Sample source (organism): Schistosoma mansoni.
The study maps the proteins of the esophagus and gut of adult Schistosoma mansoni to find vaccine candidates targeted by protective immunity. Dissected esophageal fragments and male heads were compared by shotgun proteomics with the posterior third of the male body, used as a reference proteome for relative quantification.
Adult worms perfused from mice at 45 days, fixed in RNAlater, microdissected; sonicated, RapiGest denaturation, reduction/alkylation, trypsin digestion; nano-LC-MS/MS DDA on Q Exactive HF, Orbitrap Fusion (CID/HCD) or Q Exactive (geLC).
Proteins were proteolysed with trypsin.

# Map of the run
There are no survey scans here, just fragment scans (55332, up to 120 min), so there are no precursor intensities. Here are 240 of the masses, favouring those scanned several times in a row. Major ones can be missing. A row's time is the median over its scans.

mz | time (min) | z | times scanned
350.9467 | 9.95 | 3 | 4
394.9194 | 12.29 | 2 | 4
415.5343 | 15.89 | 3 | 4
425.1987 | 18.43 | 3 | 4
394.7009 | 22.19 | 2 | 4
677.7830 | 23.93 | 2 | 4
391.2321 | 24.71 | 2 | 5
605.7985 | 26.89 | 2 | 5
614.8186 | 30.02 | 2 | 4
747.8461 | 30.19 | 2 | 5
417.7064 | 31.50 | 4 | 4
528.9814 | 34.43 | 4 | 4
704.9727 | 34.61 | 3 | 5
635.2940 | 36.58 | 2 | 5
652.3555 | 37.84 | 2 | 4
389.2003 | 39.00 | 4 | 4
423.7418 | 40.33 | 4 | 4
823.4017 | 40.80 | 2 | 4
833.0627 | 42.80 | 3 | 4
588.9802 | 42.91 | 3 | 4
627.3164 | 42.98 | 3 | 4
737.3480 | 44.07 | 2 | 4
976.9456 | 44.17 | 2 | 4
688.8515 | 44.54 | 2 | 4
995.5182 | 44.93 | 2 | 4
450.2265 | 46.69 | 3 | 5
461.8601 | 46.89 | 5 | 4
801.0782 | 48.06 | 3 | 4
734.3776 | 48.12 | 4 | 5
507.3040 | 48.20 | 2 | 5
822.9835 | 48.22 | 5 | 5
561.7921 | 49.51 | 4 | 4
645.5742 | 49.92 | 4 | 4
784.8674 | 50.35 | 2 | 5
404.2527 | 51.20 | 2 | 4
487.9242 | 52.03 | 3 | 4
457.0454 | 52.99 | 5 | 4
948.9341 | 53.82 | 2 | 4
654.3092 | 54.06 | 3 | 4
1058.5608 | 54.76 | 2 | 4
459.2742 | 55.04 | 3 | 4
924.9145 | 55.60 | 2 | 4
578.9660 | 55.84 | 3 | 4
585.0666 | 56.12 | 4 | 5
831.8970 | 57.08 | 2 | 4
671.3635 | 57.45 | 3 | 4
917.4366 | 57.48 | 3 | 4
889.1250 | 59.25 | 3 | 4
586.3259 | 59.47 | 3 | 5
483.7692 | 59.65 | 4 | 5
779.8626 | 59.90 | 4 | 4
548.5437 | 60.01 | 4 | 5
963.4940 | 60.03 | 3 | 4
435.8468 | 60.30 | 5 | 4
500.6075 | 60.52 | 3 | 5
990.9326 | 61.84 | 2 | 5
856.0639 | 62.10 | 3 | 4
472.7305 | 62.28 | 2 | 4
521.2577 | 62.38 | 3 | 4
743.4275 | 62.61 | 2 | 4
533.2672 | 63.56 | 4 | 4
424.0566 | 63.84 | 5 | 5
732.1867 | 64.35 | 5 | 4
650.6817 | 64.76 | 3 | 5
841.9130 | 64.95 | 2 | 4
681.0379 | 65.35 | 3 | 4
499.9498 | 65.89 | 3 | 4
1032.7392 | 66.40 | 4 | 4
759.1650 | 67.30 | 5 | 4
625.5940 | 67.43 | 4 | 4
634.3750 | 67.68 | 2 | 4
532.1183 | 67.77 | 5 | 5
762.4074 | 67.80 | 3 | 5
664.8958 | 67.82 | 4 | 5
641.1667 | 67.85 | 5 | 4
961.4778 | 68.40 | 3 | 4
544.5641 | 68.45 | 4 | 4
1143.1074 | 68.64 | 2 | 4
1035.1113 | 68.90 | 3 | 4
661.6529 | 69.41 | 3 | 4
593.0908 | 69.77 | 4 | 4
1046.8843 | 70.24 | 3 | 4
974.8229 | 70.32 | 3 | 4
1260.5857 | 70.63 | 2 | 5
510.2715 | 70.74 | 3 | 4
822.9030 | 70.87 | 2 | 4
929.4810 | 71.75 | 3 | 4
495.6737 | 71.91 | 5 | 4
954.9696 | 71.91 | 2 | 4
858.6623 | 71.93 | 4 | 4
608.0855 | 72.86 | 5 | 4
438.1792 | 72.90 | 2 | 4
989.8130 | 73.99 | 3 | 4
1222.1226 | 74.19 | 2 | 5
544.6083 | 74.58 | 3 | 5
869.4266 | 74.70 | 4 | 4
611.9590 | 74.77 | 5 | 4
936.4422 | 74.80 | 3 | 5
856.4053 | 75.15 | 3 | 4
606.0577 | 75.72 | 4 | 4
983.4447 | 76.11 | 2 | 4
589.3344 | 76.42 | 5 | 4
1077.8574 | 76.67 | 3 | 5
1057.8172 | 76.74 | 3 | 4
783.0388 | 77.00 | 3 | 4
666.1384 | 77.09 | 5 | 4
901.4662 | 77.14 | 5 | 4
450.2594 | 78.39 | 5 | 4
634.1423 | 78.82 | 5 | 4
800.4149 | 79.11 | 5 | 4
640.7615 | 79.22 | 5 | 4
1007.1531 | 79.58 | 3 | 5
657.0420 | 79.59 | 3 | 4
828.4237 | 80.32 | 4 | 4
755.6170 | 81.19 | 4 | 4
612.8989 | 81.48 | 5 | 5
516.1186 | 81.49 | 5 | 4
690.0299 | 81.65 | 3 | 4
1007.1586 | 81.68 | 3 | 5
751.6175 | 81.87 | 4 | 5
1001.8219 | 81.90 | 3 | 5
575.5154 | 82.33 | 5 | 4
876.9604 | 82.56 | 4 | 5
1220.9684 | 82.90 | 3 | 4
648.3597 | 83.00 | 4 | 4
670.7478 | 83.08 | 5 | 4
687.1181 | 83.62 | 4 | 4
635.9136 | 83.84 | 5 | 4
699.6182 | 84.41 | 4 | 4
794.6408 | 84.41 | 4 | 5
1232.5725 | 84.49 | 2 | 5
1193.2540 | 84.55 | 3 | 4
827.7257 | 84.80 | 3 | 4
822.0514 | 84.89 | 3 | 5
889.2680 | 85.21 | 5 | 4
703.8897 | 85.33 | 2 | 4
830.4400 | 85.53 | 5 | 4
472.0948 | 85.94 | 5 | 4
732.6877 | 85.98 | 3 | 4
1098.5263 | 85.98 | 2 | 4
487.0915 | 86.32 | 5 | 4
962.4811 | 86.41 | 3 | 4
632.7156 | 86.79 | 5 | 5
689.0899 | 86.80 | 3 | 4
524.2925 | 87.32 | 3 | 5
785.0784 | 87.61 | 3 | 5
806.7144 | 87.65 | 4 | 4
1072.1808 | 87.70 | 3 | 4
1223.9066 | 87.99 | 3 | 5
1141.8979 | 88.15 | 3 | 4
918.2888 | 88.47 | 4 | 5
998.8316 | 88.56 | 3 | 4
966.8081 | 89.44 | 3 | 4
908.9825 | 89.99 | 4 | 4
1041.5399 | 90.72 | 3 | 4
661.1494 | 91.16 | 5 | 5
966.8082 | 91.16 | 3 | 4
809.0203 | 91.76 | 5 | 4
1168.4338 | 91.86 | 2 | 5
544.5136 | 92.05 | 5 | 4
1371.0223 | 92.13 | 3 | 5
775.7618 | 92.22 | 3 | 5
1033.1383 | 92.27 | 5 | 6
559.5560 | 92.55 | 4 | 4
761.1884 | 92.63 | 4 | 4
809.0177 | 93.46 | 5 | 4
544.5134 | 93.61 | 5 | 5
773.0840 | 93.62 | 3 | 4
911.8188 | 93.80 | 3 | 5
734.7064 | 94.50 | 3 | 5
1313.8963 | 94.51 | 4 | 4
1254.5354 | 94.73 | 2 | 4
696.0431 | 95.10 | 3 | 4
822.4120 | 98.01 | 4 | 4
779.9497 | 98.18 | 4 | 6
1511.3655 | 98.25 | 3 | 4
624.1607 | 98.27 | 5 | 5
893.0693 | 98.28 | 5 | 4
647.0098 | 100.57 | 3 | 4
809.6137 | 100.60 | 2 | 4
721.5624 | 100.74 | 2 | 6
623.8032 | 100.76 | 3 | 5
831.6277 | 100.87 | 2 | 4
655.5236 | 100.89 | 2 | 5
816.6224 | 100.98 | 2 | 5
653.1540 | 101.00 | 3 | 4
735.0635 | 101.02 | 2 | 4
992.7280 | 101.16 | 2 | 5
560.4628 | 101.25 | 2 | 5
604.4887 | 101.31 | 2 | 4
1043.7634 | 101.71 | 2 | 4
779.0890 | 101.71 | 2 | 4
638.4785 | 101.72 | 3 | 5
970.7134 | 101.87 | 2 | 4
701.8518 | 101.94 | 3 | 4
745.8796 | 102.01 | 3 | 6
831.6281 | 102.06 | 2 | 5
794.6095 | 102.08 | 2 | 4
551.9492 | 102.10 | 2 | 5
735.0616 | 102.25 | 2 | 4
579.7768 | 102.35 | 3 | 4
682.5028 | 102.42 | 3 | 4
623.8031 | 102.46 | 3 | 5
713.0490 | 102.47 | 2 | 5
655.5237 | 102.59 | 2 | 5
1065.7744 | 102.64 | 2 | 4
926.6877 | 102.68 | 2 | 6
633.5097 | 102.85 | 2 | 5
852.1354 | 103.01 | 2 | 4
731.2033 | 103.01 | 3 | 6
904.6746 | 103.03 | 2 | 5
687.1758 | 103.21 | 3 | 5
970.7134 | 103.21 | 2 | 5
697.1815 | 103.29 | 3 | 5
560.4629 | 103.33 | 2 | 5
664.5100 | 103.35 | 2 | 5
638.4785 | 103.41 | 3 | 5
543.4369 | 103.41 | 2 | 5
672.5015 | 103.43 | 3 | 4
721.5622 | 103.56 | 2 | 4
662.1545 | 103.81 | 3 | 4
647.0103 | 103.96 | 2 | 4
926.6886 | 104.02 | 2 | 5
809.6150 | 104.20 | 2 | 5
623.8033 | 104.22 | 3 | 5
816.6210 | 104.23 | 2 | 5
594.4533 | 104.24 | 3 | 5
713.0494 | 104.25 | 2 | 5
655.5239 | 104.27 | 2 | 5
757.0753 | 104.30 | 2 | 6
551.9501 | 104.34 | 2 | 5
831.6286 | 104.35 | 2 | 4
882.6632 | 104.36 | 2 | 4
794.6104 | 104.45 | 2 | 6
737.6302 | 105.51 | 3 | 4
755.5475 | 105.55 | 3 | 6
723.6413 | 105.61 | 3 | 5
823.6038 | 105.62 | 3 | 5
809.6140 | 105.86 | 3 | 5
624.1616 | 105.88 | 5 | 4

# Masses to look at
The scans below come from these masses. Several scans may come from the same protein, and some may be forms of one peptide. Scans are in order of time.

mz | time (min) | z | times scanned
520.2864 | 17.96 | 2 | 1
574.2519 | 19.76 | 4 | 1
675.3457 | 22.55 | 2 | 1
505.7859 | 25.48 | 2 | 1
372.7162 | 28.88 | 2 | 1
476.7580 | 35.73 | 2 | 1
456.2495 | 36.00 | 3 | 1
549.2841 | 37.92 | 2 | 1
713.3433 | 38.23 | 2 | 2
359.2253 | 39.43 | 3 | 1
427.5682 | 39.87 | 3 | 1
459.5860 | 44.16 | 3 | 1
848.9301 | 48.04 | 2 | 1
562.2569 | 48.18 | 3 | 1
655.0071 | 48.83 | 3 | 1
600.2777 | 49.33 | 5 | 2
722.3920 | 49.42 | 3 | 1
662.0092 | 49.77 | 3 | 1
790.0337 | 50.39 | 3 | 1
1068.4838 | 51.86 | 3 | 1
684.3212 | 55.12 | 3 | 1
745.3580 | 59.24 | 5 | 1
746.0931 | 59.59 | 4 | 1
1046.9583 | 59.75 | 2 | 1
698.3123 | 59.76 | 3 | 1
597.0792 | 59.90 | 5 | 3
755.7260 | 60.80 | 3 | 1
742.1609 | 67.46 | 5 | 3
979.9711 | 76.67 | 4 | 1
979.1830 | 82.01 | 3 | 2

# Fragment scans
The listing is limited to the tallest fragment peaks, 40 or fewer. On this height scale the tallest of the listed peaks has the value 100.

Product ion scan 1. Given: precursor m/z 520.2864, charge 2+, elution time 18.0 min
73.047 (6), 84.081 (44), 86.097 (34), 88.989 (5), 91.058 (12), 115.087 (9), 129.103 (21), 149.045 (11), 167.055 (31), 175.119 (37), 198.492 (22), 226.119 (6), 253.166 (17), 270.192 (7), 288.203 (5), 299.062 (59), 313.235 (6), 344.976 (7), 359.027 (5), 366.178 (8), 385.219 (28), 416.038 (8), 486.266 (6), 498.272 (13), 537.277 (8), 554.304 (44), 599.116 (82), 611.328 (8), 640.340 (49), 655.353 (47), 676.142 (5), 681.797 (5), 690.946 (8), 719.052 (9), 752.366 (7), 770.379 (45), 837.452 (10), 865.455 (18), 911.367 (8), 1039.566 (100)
Explained peaks:
86.097 imm L/I
175.119 y_1
226.119 PQ internal
253.166 b_2-NH3
270.192 b_2
385.219 b_3
486.266 b_4
537.277 y_5-NH3
554.304 y_5
640.340 b_6
655.353 y_6
752.366 y_7-H2O
770.379 y_7
837.452 a_8
865.455 b_8
1039.566 p
Assignment: LRDTPGPQR
Est. probability: 99%
Also possible: nothing close

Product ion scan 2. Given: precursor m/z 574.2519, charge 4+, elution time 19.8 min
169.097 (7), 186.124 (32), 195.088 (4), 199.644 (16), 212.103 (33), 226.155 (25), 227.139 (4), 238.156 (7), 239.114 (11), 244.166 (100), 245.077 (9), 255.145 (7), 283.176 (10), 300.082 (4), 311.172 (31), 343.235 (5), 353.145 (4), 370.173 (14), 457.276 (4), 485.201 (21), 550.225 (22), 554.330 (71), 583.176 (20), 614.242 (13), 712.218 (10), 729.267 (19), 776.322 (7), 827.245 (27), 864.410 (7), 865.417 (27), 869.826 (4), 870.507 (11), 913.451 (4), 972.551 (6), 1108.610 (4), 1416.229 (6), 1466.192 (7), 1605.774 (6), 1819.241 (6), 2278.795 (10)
Explained peaks:
169.097 b_2-NH3
186.124 b_2
212.103 PN internal
226.155 y_2-H2O
227.139 y_2-NH3
239.114 TH internal
244.166 y_2
245.077 DE internal
255.145 b_3-H3PO4
311.172 PNV internal
343.235 y_3
370.173 b_4-H3PO4
457.276 y_4
485.201 b_5-H3PO4
554.330 y_5
583.176 b_5
614.242 b_6-H3PO4
712.218 b_6
729.267 b_7-H3PO4
827.245 b_7
870.507 y_8
1108.610 y_10
Assignment: KGS[+79.9663]DDEDEETHTSTKPNVPK
Est. probability: 98%
Also possible: nothing close

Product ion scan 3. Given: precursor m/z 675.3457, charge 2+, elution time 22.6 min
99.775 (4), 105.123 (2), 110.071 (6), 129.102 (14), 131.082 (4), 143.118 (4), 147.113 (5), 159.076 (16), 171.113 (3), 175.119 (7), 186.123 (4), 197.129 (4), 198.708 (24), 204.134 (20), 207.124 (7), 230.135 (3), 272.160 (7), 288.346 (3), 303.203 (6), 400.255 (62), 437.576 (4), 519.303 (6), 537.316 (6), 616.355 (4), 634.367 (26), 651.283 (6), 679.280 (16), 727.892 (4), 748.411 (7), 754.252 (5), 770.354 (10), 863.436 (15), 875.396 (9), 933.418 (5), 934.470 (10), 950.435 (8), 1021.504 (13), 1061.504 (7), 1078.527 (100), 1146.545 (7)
Explained peaks:
110.071 imm H
129.102 y_1-H2O
131.082 a_2
143.118 GI-CO internal
147.113 y_1
159.076 b_2
171.113 GI internal
186.123 y_2-H2O
197.129 PV internal
204.134 y_2
272.160 b_3
303.203 y_3
400.255 y_4
537.316 y_5
634.367 y_6
748.411 y_7
863.436 y_8
934.470 y_9
950.435 b_10
1021.504 y_10
1061.504 y_11-NH3
1078.527 y_11
1146.545 b_12
Assignment: TGIGSADNPHPVGK
Est. probability: 99%
Also possible: nothing close

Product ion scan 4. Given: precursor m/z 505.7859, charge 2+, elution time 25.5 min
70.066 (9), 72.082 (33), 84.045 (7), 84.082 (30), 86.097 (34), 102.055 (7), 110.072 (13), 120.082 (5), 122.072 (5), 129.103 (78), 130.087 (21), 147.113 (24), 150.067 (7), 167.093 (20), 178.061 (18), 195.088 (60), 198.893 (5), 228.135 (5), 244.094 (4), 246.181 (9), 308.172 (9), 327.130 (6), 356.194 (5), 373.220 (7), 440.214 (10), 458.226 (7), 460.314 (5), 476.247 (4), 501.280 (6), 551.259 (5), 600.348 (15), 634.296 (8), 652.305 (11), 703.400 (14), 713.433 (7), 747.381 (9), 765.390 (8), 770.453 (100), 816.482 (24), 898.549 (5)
Explained peaks:
72.082 imm V
84.045 imm E-H2O
84.082 imm K-NH3
86.097 imm L/I
102.055 imm E
110.072 imm H
129.103 y_1-H2O
130.087 y_1-NH3
147.113 y_1
167.093 a_2
195.088 b_2
228.135 LN internal
244.094 NE internal
246.181 y_2
308.172 b_3
458.226 LNET internal
460.314 y_4
551.259 b_5
634.296 b_6-H2O
652.305 b_6
703.400 y_6
747.381 b_7-H2O
765.390 b_7
816.482 y_7
Assignment: GHLNETLVK
Est. probability: 99%
Also possible: nothing close
Probably mixed in: IKGLVQPTR [z=2] - y_3 373.220, y_4 501.280, y_5 600.348, y_6 713.433, y_7 770.453, y_8 898.549

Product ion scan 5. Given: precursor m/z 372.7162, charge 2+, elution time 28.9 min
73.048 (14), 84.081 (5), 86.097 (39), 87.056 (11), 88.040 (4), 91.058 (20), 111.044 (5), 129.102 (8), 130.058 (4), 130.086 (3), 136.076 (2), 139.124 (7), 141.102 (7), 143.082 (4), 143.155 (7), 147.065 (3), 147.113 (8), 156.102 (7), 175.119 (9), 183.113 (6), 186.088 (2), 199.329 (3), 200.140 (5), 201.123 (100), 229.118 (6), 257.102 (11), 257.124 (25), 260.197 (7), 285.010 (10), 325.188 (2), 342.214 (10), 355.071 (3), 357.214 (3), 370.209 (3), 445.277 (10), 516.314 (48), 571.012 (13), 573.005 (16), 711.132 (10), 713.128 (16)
Explained peaks:
84.081 imm K-NH3
86.097 imm L/I
87.056 imm N
88.040 a_1
129.102 y_1-H2O
130.086 y_1-NH3
143.082 AA internal
147.113 y_1
186.088 AN internal
201.123 a_2
229.118 b_2
257.124 AAN internal
260.197 y_2
357.214 y_3-NH3
370.209 IAAN internal
445.277 y_4
516.314 y_5
Assignment: DIAANIK
Est. probability: 65%
Also possible: nothing close

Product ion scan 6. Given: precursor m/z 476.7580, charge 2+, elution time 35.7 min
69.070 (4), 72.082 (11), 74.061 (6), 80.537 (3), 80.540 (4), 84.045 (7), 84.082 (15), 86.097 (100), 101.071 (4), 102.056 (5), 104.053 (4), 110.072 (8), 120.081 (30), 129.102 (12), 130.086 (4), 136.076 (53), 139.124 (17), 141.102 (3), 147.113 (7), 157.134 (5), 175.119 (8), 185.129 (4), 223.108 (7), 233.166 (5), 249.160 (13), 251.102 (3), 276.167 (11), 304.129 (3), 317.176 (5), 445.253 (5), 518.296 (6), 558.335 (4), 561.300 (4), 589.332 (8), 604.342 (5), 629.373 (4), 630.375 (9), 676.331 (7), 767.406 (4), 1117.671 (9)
Explained peaks:
84.082 imm K-NH3
86.097 imm L/I
129.102 y_1-H2O
130.086 y_1-NH3
136.076 imm Y
147.113 y_1
157.134 LA-CO internal
185.129 LA internal
223.108 a_2
251.102 b_2
518.296 y_6
589.332 y_7
Assignment: YSLAGSGLGK
Est. probability: 90%
Also possible: nothing close

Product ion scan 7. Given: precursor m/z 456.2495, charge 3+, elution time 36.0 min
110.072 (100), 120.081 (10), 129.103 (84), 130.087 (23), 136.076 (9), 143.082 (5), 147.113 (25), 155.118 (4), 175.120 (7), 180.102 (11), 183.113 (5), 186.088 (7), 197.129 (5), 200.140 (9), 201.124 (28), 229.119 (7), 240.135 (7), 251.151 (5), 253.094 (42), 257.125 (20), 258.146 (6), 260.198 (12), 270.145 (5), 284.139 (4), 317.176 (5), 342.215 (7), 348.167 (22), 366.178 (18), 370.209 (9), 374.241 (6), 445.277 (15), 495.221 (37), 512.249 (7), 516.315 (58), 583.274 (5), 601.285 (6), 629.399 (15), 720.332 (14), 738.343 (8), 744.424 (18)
Explained peaks:
110.072 imm H
129.103 y_1-H2O
130.087 y_1-NH3
143.082 AA internal
147.113 y_1
186.088 AN internal
201.124 DL-CO internal
229.119 DL internal
240.135 EK-H2O internal
253.094 b_2
257.125 AAN internal
258.146 EK internal
260.198 y_2
348.167 b_3-H2O
366.178 b_3
370.209 IAAN internal
374.241 y_3
445.277 y_4
495.221 b_4
516.315 y_5
629.399 y_6
720.332 b_6-H2O
738.343 b_6
744.424 y_7
Assignment: HDLEKDIAANIK
Est. probability: 99%
Also possible: nothing close

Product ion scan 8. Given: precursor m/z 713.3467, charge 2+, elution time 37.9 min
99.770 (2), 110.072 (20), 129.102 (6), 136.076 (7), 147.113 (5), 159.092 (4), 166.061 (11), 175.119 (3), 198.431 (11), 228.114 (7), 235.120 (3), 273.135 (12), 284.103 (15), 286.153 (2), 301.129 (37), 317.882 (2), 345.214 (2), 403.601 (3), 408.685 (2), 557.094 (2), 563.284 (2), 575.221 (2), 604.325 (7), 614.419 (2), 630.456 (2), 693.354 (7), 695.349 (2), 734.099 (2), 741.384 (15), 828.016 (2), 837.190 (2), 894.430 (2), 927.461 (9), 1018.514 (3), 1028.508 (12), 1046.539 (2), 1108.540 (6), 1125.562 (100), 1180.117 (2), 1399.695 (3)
Explained peaks:
110.072 imm H
136.076 imm Y
159.092 imm W
175.119 y_1
235.120 HP internal
273.135 a_2
301.129 b_2
563.284 y_9 2+
604.325 y_5
741.384 y_6
927.461 y_7
1028.508 y_8
1108.540 y_9-NH3
1125.562 y_9
Assignment: YHPTWHC[+57.0215]IVGR
Est. probability: 99%
Also possible: nothing close

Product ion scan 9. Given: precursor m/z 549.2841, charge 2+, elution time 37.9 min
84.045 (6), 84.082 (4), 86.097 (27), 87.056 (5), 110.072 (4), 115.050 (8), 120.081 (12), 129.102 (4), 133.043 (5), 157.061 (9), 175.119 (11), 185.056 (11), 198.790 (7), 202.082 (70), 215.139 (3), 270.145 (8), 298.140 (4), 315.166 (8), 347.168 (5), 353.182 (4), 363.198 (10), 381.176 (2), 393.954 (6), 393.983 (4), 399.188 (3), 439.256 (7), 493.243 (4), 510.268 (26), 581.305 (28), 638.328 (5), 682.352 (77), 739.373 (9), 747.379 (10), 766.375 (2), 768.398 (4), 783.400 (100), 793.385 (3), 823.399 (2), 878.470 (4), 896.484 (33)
Explained peaks:
86.097 imm L/I
87.056 imm N
120.081 imm F
175.119 y_1
185.056 b_2-NH3
202.082 b_2
215.139 LT internal
298.140 b_3-NH3
315.166 b_3
363.198 y_3
399.188 b_4-NH3
493.243 y_4-NH3
510.268 y_4
581.305 y_5
682.352 y_6
766.375 y_7-NH3
783.400 y_7
878.470 y_8-H2O
896.484 y_8
Assignment: SNLTTAFSTR
Est. probability: 99%
Also possible: nothing close

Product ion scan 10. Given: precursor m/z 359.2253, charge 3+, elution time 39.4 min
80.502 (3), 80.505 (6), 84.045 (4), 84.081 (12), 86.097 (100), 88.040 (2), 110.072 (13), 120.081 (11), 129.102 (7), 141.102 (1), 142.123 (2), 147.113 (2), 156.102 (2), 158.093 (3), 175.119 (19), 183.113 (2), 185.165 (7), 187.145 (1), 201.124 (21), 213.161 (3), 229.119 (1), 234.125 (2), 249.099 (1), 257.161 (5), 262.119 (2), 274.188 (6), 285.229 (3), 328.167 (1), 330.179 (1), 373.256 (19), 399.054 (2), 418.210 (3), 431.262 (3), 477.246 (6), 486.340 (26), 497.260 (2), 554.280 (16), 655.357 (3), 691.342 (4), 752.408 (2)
Explained peaks:
84.081 imm K-NH3
86.097 imm L/I
120.081 imm F
158.093 y_1-NH3
175.119 y_1
185.165 IV-CO internal
213.161 IV internal
234.125 NF-CO internal
257.161 y_2-NH3
262.119 NF internal
274.188 y_2
330.179 b_3
373.256 y_3
477.246 b_4
486.340 y_4
Assignment: SKNFIIVVR
Est. probability: 99%
Also possible: nothing close

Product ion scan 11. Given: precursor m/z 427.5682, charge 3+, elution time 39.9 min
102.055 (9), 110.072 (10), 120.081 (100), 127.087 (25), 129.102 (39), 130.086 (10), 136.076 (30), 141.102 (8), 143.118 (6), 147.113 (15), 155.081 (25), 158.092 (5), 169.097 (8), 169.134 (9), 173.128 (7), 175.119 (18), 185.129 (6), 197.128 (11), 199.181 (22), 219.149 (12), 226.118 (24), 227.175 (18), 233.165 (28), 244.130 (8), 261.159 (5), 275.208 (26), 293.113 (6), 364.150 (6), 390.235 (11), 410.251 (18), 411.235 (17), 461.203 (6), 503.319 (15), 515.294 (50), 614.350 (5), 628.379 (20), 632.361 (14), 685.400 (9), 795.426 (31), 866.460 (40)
Explained peaks:
102.055 imm E
120.081 imm F
127.087 GP-CO internal
129.102 y_1-H2O
130.086 y_1-NH3
136.076 imm Y
141.102 PA-CO internal
147.113 y_1
155.081 GP internal
169.097 PA internal
226.118 GPA internal
233.165 a_2
244.130 DK internal
261.159 b_2
275.208 y_2
293.113 YE internal
364.150 AYE internal
390.235 y_3
461.203 PAYE internal
503.319 y_4
614.350 y_5-H2O
632.361 y_5
795.426 y_6
866.460 y_7
Assignment: LFGPAYEIDKK
Est. probability: 99%
Also possible: nothing close

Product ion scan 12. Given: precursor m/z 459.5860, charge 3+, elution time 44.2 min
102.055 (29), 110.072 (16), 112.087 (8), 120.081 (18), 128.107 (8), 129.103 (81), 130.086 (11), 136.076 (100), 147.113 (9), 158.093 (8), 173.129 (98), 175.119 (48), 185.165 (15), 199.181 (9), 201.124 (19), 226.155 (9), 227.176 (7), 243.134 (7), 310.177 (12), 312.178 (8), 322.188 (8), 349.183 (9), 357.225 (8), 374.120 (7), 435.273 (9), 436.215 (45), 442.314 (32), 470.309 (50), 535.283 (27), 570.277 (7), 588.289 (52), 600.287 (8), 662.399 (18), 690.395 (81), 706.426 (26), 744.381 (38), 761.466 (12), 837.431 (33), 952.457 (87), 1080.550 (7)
Explained peaks:
102.055 imm E
110.072 imm H
112.087 imm R-NH3
120.081 imm F
136.076 imm Y
158.093 y_1-NH3
175.119 y_1
312.178 y_2
357.225 b_3
442.314 a_4
470.309 b_4
570.277 y_4-H2O
588.289 y_4
662.399 a_6
690.395 b_6
744.381 y_6
Assignment: RLSLYGVEFHR
Est. probability: 99%
Also possible: nothing close
Probably mixed in: SIPKDC[+57.0215]ELIFR [z=3] - b_2 201.124, y_2 322.188, y_3 435.273, y_6 837.431, y_7 952.457, y_8 1080.550

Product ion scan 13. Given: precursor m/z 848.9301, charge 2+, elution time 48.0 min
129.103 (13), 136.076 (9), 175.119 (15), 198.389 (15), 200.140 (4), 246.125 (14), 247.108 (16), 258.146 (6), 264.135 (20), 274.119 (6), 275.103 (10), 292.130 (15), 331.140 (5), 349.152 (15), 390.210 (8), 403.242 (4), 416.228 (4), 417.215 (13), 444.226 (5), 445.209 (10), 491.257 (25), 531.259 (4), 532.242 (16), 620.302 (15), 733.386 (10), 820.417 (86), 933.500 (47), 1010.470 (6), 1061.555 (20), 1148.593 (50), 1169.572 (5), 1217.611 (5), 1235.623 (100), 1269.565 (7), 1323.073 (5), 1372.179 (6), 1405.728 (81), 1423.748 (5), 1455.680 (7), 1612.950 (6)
Explained peaks:
136.076 imm Y
175.119 y_1
258.146 GLS internal
264.135 a_2
274.119 b_2-H2O
275.103 b_2-NH3
292.130 b_2
331.140 b_3-H2O
349.152 b_3
390.210 y_3
444.226 b_4-H2O
445.209 b_4-NH3
491.257 y_4
531.259 b_5-H2O
532.242 b_5-NH3
620.302 y_5
733.386 y_6
820.417 y_7
933.500 y_8
1061.555 y_9
1148.593 y_10
1217.611 y_11-H2O
1235.623 y_11
1405.728 y_13
Assignment: QYGLSSQLSLETSQR
Est. probability: 99%
Also possible: nothing close

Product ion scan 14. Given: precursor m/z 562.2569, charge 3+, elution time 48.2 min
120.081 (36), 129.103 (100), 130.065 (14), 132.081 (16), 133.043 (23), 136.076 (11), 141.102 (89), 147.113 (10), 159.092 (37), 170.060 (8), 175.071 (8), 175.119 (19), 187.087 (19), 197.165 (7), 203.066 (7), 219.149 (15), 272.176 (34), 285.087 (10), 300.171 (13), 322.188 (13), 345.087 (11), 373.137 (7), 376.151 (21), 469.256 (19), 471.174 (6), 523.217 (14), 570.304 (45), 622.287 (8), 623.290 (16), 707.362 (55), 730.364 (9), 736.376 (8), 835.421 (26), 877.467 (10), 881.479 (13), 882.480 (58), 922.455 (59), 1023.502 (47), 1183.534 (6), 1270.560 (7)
Explained peaks:
120.081 imm F
133.043 imm C(cam)
159.092 imm W
175.071 DS-CO internal
175.119 y_1
203.066 DS internal
272.176 a_2
300.171 b_2
322.188 y_2
469.256 y_3
570.304 y_4
707.362 y_5
835.421 y_6
922.455 y_7
1023.502 y_8
1183.534 y_9
1270.560 y_10
Assignment: LWDSC[+57.0215]TSQHTFFR
Est. probability: 99%
Also possible: nothing close

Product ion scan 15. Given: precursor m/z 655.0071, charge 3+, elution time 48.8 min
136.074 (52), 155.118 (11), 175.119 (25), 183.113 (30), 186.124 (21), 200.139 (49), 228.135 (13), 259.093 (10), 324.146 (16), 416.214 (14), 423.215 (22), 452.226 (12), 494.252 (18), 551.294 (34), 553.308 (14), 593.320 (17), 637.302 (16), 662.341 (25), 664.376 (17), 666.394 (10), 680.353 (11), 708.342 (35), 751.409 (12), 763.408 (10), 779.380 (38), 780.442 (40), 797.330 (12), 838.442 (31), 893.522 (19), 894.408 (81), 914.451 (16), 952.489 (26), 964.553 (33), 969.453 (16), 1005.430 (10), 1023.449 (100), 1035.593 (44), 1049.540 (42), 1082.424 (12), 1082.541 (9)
Explained peaks:
136.074 imm Y
175.119 y_1
324.146 b_2
423.215 b_3
452.226 y_3
494.252 b_4
551.294 y_4
593.320 b_5
662.341 b_6-H2O
664.376 y_5
680.353 b_6
751.409 y_6
838.442 y_7
914.451 b_8
952.489 y_8
1049.540 y_9
Assignment: HWVAVSYAPNSSIVYNR
Est. probability: 90%
Also possible: nothing close

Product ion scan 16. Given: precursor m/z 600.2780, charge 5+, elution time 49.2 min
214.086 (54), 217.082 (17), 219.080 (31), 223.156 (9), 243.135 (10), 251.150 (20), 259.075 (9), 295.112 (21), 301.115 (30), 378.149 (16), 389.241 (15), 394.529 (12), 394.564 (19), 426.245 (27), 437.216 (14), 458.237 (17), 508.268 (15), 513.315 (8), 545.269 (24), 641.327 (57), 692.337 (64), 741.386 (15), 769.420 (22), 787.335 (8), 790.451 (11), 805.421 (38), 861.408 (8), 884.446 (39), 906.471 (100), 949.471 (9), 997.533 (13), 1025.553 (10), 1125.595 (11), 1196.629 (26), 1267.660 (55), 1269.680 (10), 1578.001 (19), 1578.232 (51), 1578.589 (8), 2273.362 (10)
Explained peaks:
301.115 b_3
389.241 y_3
437.216 DAIH internal
641.327 y_5
769.420 y_6
884.446 y_7
997.533 y_8
1125.595 y_10
1196.629 y_11
1267.660 y_12
Assignment: NADMSEEM[+15.9949]QEDAIHIAAGAIDKHDLEK
Est. probability: 50%
Also possible: NADM[+15.9949]SEEMQEDAIHIAAGAIDKHDLEK, probability 35%
The site of the modification is ambiguous.

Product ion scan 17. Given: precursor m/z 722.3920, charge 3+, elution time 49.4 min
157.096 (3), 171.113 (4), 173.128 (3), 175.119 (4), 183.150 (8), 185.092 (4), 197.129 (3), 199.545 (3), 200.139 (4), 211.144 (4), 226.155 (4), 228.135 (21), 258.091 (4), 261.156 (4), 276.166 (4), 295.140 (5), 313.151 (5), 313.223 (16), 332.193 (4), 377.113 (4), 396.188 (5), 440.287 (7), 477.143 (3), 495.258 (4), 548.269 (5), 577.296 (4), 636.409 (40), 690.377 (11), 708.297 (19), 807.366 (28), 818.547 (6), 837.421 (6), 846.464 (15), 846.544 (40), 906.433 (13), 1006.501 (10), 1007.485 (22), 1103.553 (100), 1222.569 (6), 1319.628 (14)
Explained peaks:
157.096 PS-CO internal
183.150 LP-CO internal
185.092 PS internal
197.129 PV internal
211.144 LP internal
226.155 b_2
261.156 y_2
295.140 PSQ-H2O internal
313.151 PSQ internal
332.193 y_3
377.113 C[+57.0215]TD internal
440.287 b_4
548.269 y_5
636.409 b_6
708.297 y_6
807.366 y_7
818.547 a_8
846.544 b_8
906.433 y_8
1007.485 y_9
1222.569 y_11
1319.628 y_12
Assignment: KPTLPVPIPSQTVVC[+57.0215]TDANK
Est. probability: 99%
Also possible: nothing close

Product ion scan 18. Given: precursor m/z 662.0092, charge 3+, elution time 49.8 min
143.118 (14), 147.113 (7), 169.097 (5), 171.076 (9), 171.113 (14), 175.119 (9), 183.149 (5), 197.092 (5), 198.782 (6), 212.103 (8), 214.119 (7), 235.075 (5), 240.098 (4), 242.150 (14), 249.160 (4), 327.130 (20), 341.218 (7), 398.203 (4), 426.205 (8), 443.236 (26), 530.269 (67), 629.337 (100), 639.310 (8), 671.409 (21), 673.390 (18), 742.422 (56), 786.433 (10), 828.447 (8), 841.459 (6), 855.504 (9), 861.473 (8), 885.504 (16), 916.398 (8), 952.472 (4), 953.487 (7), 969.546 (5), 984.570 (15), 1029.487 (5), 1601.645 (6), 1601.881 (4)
Explained peaks:
175.119 y_1
197.092 b_2-NH3
212.103 NP internal
214.119 b_2
327.130 PND internal
341.218 NLL internal
398.203 VSPN internal
426.205 y_4-NH3
443.236 y_4
530.269 y_5
629.337 y_6
639.310 b_6
742.422 y_7
855.504 y_8
969.546 y_9
Assignment: VNPNDVTSSTNLLVSPNGR
Est. probability: 99%
Also possible: nothing close

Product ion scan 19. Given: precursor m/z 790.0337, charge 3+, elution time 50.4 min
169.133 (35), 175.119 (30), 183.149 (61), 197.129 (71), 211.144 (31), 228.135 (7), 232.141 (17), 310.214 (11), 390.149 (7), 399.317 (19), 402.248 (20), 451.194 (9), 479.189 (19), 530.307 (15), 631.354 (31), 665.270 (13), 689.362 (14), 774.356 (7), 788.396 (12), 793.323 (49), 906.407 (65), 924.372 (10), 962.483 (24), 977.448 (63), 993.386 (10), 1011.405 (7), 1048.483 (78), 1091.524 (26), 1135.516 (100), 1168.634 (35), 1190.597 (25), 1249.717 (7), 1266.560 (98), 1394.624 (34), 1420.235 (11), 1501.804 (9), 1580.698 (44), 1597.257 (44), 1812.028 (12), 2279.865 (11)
Explained peaks:
169.133 a_2
175.119 y_1
183.149 PL-CO internal
197.129 b_2
211.144 PL internal
228.135 GLG internal
232.141 y_2
310.214 b_3
402.248 y_4
479.189 PEDH internal
530.307 y_5
631.354 y_6
665.270 PEDHW internal
774.356 y_7-NH3
788.396 b_7
793.323 PEDHWQ internal
906.407 y_8
977.448 y_9
1048.483 y_10
1135.516 y_11
1266.560 y_12
1394.624 y_13
1580.698 y_14
Assignment: VPLPEDHWQMSAADC[+57.0215]TQGLGR
Est. probability: 99%
Also possible: nothing close

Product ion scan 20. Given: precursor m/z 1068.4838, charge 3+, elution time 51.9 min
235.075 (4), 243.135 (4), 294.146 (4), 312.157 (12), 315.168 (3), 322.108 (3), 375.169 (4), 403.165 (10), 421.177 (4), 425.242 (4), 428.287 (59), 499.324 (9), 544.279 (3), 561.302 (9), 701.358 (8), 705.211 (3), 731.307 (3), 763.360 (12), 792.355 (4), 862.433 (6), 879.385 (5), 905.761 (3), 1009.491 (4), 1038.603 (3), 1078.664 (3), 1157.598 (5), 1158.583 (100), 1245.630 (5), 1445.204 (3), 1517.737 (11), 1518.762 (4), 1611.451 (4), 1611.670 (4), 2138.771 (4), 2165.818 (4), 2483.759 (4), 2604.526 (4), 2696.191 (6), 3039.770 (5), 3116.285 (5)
Explained peaks:
243.135 b_2
312.157 b_3-H2O
425.242 b_4-H2O
544.279 y_5-NH3
561.302 y_5
763.360 y_7
862.433 y_8
1009.491 y_9
Assignment: EISLNSVSDTYGHSTIM[+15.9949]NNN[+0.9840]FVSDSNNVK
Est. probability: 15%
Also possible: EISLNSVSDTYGHSTIM[+15.9949]N[+0.9840]NNFVSDSNNVK, probability 15%; EISLN[+0.9840]SVSDTYGHSTIM[+15.9949]NNNFVSDSNNVK, probability 15%; EISLNSVSDTYGHSTIM[+15.9949]NN[+0.9840]NFVSDSNNVK, probability 10%

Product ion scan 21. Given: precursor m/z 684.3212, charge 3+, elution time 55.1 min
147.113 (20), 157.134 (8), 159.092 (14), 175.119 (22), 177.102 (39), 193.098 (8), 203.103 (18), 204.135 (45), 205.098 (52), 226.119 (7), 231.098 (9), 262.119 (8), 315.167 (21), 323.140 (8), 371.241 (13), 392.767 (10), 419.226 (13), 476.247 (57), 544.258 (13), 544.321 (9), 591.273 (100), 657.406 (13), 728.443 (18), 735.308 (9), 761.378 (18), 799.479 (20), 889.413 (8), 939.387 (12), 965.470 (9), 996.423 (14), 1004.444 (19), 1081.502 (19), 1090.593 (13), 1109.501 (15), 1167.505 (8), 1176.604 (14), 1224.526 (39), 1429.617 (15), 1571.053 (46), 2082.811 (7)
Explained peaks:
147.113 y_1
177.102 a_2
204.135 y_2
205.098 b_2
262.119 GFG internal
315.167 y_3-NH3
419.226 y_4
476.247 y_5
591.273 y_6
761.378 y_8
965.470 y_10
Assignment: FGFGYGADRDGFGIN[+0.9840]GSQGK
Est. probability: 90%
Also possible: nothing close

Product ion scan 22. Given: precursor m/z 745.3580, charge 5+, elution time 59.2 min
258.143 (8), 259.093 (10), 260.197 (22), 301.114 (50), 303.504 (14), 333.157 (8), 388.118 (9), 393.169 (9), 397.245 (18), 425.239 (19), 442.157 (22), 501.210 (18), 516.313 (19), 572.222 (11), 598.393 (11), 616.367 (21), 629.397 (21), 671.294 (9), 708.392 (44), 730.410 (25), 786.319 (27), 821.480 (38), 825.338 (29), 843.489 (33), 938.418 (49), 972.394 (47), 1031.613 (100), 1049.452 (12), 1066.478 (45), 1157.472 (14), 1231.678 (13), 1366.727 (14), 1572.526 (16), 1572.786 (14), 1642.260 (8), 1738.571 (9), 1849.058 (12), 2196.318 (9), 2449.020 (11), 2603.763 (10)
Explained peaks:
260.197 y_2
301.114 b_3
516.313 y_5
629.397 y_6
1366.727 y_12
Assignment: NADMSEEM[+15.9949]QEDAIHIAAGAIDKHDLEKDIAANIK
Est. probability: 45%
Also possible: NADM[+15.9949]SEEMQEDAIHIAAGAIDKHDLEKDIAANIK, probability 15%
The site of the modification is ambiguous.

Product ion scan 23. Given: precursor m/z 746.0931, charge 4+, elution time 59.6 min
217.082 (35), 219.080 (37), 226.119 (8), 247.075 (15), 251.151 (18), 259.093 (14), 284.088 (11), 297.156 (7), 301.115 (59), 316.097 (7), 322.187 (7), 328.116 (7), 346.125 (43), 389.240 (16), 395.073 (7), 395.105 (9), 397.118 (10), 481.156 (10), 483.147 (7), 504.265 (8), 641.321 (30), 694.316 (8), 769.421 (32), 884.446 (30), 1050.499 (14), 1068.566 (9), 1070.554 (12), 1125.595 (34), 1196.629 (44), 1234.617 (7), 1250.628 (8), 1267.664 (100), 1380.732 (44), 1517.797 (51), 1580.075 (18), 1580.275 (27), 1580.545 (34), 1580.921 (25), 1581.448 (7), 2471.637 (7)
Explained peaks:
217.082 SE internal
219.080 MS internal
247.075 DM internal
251.151 IH internal
259.093 EE internal
284.088 b_3-NH3
301.115 b_3
322.187 AIH internal
328.116 SEE-H2O internal
346.125 SEE internal
389.240 y_3
504.265 y_4
641.321 y_5
769.421 y_6
884.446 y_7
1068.566 y_9
1125.595 y_10
1196.629 y_11
1250.628 y_12-NH3
1267.664 y_12
1380.732 y_13
1517.797 y_14
Assignment: NADMSEEMQEDAIHIAAGAIDKHDLEK
Est. probability: 90%
Also possible: nothing close

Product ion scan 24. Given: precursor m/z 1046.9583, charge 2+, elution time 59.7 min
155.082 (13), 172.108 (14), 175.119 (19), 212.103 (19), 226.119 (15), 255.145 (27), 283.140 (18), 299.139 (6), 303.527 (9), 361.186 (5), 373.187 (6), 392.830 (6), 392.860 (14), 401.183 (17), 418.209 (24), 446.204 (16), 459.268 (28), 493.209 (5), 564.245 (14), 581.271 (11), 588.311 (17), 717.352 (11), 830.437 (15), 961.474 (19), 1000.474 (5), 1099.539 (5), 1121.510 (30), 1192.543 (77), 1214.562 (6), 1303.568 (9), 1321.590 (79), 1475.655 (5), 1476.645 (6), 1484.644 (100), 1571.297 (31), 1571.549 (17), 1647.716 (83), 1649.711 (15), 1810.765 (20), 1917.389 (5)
Explained peaks:
155.082 b_2
175.119 y_1
212.103 b_3
226.119 PGA internal
255.145 a_4
283.140 b_4
418.209 a_5
446.204 b_5
459.268 y_4
588.311 y_5
717.352 y_6
830.437 y_7
961.474 y_8
1121.510 y_9
1192.543 y_10
1303.568 y_11-H2O
1321.590 y_11
1484.644 y_12
1647.716 y_13
1810.765 y_14
Assignment: GPGAYYYEAC[+57.0215]MLEEGQVR
Est. probability: 99%
Also possible: nothing close

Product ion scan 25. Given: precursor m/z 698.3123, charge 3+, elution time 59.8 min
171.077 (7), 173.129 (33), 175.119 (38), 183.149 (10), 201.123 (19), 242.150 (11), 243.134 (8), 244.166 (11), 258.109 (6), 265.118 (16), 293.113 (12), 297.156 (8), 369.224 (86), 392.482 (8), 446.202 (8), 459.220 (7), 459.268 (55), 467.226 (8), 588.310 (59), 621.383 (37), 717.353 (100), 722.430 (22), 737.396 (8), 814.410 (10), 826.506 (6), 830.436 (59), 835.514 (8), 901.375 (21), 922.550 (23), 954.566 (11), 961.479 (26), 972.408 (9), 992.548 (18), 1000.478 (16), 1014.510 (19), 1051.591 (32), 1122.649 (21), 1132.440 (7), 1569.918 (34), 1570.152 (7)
Same neutral mass as scan 24, in a different charge state and at about the same time. Recurring here: that scan's b_5, y_1, y_4, y_5, y_6, y_7 and y_8.
Explained peaks:
175.119 y_1
243.134 LE internal
265.118 YE-CO internal
293.113 YE internal
446.202 b_5
459.268 y_4
588.310 y_5
717.353 y_6
830.436 y_7
901.375 b_8
961.479 y_8
972.408 b_9
1132.440 b_10
Assignment: GPGAYYYEAC[+57.0215]MLEEGQVR
Est. probability: 99%
Also possible: nothing close
Probably mixed in: TVLQLDGDTVESITPVHLR [z=3] - b_2 201.123, y_5 621.383, y_6 722.430, y_7 835.514, y_8 922.550, y_9 1051.591

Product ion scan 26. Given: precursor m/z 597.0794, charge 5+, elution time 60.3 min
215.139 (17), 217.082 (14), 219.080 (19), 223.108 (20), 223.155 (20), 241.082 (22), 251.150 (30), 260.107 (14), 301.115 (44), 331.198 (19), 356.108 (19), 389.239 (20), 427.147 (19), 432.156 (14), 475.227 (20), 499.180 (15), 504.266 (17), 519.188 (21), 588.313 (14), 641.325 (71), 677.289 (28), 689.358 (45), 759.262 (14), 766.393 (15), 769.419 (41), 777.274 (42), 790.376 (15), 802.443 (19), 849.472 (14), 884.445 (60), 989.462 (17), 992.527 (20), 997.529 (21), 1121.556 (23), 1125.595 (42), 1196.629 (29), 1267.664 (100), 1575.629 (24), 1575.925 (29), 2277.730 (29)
Same neutral mass as scan 23, in a different charge state. The peaks in common include that scan's y_3, y_4, y_5, y_6, y_7, y_10, y_11 and y_12.
Explained peaks:
217.082 SE internal
219.080 MS internal
223.155 IH-CO internal
251.150 IH internal
260.107 MQ internal
301.115 b_3
389.239 y_3
432.156 b_4
504.266 y_4
519.188 b_5
641.325 y_5
759.262 b_7-H2O
769.419 y_6
777.274 b_7
884.445 y_7
997.529 y_8
1125.595 y_10
1196.629 y_11
1267.664 y_12
Assignment: NADMSEEMQEDAIHIAAGAIDKHDLEK
Est. probability: 99%
Also possible: nothing close

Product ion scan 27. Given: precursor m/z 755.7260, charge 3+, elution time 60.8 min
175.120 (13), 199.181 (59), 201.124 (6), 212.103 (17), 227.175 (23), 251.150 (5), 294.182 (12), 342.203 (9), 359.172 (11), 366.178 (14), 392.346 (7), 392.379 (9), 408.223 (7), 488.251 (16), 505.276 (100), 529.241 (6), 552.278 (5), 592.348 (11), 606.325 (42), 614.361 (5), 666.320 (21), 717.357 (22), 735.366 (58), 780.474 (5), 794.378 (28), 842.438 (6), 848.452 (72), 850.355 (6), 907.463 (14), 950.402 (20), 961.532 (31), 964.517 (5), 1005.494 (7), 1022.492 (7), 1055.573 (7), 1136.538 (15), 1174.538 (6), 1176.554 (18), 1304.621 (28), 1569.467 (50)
Explained peaks:
199.181 a_2
212.103 PN internal
227.175 b_2
251.150 IH internal
294.182 y_2
342.203 b_3
359.172 PNF internal
366.178 DIH internal
408.223 y_3
488.251 y_4-NH3
505.276 y_4
529.241 DIHY internal
592.348 b_5
606.325 y_5
717.357 y_6-H2O
735.366 y_6
842.438 b_7
848.452 y_7
961.532 y_8
1005.494 b_8
1176.554 b_10
1304.621 b_11
Assignment: LIDIHYSYNGQLLETPNFK
Est. probability: 99%
Also possible: nothing close
Probably mixed in: IILNQSNMSMNDIQNTFER [z=3] - y_1 175.120, y_4 552.278, y_5 666.320, y_6 794.378, y_7 907.463, y_8 1022.492, y_9 1136.538

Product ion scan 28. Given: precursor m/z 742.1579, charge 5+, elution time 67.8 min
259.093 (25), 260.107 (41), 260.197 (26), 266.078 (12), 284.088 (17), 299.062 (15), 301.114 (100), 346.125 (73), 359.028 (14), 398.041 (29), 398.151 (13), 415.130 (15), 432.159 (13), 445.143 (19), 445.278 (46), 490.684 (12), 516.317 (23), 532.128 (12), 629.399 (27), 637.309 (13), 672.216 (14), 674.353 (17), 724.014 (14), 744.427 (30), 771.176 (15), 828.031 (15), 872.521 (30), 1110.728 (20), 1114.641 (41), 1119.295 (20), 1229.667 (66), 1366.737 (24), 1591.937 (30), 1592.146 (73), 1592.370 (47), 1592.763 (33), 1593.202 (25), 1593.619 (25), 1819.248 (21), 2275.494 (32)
Against scan 26, the neutral mass is about 725.39 Da heavier. Recurring here: that scan's b_3 and b_4. Shifted by that mass: that scan's y_3 to 1114.641 (y_10 here), y_4 to 1229.667 (y_11 here), y_5 to 1366.737 (y_12 here).
Explained peaks:
259.093 EE internal
260.107 MQ internal
260.197 y_2
284.088 b_3-NH3
301.114 b_3
346.125 SEE internal
415.130 b_4-NH3
432.159 b_4
445.278 y_4
516.317 y_5
629.399 y_6
744.427 y_7
872.521 y_8
1114.641 y_10
1229.667 y_11
1366.737 y_12
Assignment: NADMSEEMQEDAIHIAAGAIDKHDLEKDIAANIK
Est. probability: 90%
Also possible: nothing close

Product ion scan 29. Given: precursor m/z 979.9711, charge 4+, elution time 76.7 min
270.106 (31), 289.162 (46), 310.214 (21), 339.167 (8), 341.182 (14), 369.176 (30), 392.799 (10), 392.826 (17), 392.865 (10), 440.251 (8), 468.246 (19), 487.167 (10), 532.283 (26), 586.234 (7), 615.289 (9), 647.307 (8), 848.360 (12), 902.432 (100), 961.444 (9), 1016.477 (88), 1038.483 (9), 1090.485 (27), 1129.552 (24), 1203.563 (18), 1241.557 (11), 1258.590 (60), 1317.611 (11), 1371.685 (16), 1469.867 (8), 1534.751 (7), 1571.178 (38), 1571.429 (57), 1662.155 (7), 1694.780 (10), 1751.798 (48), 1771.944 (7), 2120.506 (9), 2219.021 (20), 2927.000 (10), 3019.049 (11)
Explained peaks:
270.106 PGD internal
289.162 y_2
310.214 PIV internal
369.176 VPGD internal
468.246 PGDVV internal
532.283 y_4
647.307 y_5
902.432 y_8
1016.477 y_9
1038.483 b_9
1129.552 y_10
1241.557 b_11-NH3
1258.590 b_11
1371.685 y_12
1534.751 y_13
1694.780 y_14
1751.798 y_15
2219.021 y_20
Assignment: FIYANNSIDYGMPIVPGDVVGC[+57.0215]YLEINPSADKDNR
Est. probability: 90%
Also possible: nothing close

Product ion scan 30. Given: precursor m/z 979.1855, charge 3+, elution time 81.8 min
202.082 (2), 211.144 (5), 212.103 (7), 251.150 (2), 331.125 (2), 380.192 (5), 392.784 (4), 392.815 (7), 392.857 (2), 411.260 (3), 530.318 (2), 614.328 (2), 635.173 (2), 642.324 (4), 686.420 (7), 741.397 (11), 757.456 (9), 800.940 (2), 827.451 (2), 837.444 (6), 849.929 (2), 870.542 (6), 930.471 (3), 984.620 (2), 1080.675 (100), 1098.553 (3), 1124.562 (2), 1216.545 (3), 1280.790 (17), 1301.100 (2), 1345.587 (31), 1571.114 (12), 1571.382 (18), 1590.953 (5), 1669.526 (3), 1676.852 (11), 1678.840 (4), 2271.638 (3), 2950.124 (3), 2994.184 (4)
Explained peaks:
202.082 SN internal
211.144 IP internal
212.103 PN internal
251.150 b_2
331.125 SNE internal
411.260 SIPL internal
614.328 a_5
642.324 b_5
686.420 y_6
741.397 b_6
757.456 y_7
870.542 y_8
1080.675 y_10
1216.545 b_10
1280.790 y_12
1345.587 b_11
1590.953 y_15
Assignment: HLDYLVNC[+57.0215]SNEPNVSIPLLAGLLVER
Est. probability: 90%
Also possible: nothing close

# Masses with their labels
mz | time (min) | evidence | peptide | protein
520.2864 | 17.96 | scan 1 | LRDTPGPQR | SPRY domain containing protein (A0A3Q0KUE6)
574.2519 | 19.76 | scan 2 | KGS[+79.9663]DDEDEETHTSTKPNVPK | Putative phosphatidylinositol-binding clathrin assembly protein (A0A3Q0KRJ1)
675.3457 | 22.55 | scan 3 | TGIGSADNPHPVGK | SPRY domain containing protein (A0A3Q0KUE6)
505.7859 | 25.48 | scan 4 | GHLNETLVK | Putative phosphatidylinositol-binding clathrin assembly protein (A0A3Q0KRJ1)
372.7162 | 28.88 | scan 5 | DIAANIK (uncertain) | DLC, if the peptide is right
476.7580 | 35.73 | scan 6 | YSLAGSGLGK | Putative phosphatidylinositol-binding clathrin assembly protein (A0A3Q0KRJ1)
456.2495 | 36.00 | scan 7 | HDLEKDIAANIK | DLC
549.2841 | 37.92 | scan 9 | SNLTTAFSTR | SPRY domain containing protein (A0A3Q0KUE6)
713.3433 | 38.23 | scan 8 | YHPTWHC[+57.0215]IVGR | DLC
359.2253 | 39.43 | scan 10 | SKNFIIVVR | SPRY domain containing protein (A0A3Q0KUE6)
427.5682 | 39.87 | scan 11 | LFGPAYEIDKK | SPRY domain containing protein (A0A3Q0KUE6)
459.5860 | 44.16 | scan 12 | RLSLYGVEFHR | SPRY domain containing protein (A0A3Q0KUE6)
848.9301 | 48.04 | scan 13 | QYGLSSQLSLETSQR | SPRY domain containing protein (A0A3Q0KUE6)
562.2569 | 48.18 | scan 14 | LWDSC[+57.0215]TSQHTFFR | SPRY domain containing protein (A0A3Q0KUE6)
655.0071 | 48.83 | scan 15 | HWVAVSYAPNSSIVYNR | SPRY domain containing protein (A0A3Q0KUE6)
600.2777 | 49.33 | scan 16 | NADMSEEM[+15.9949]QEDAIHIAAGAIDKHDLEK (site uncertain) | DLC
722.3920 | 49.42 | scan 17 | KPTLPVPIPSQTVVC[+57.0215]TDANK | Putative phosphatidylinositol-binding clathrin assembly protein (A0A3Q0KRJ1)
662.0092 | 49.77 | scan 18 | VNPNDVTSSTNLLVSPNGR | SPRY domain containing protein (A0A3Q0KUE6)
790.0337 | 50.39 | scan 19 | VPLPEDHWQMSAADC[+57.0215]TQGLGR | SPRY domain containing protein (A0A3Q0KUE6)
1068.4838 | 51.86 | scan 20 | EISLNSVSDTYGHSTIM[+15.9949]NNN[+0.9840]FVSDSNNVK (only a guess) | SPRY domain containing protein (A0A3Q0KUE6), if the peptide is right
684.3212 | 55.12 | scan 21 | FGFGYGADRDGFGIN[+0.9840]GSQGK | SPRY domain containing protein (A0A3Q0KUE6)
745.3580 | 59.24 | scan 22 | NADMSEEM[+15.9949]QEDAIHIAAGAIDKHDLEKDIAANIK (only a guess) | DLC, if the peptide is right
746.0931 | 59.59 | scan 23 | NADMSEEMQEDAIHIAAGAIDKHDLEK | DLC
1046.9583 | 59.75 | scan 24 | GPGAYYYEAC[+57.0215]MLEEGQVR | SPRY domain containing protein (A0A3Q0KUE6)
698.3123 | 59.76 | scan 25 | GPGAYYYEAC[+57.0215]MLEEGQVR | SPRY domain containing protein (A0A3Q0KUE6)
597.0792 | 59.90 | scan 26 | NADMSEEMQEDAIHIAAGAIDKHDLEK | DLC
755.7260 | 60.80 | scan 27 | LIDIHYSYNGQLLETPNFK | SPRY domain containing protein (A0A3Q0KUE6)
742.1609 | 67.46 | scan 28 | NADMSEEMQEDAIHIAAGAIDKHDLEKDIAANIK | DLC
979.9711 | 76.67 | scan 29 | FIYANNSIDYGMPIVPGDVVGC[+57.0215]YLEINPSADKDNR | SPRY domain containing protein (A0A3Q0KUE6)
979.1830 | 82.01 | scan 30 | HLDYLVNC[+57.0215]SNEPNVSIPLLAGLLVER | Putative phosphatidylinositol-binding clathrin assembly protein (A0A3Q0KRJ1)

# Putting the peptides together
- Scans 1, 3, 9, 10, 11, 12, 13, 14, 15, 18, 19, 21, 24, 25, 27 and 29: 15 peptides of SPRY domain containing protein (A0A3Q0KUE6). These scans cover residues 61-75, 284-294, 336-344, 397-428, 534-554, 580-597, 623-690, 734-750, 756-774, 830-849 and 888-898 of its 1161 residues. Scan 20 may belong here too.
- Scans 2, 4, 6, 17 and 30: 5 peptides of Putative phosphatidylinositol-binding clathrin assembly protein (A0A3Q0KRJ1). These scans cover residues 31-40, 57-82, 306-345 and 417-425 of its 738 residues.
- Scans 7, 8, 16, 23, 26 and 28: 4 peptides of Dynein light chain (DLC, Q94758). These scans cover residues 10-43 and 50-60 of its 89 residues. Scans 5 and 22 may belong here too.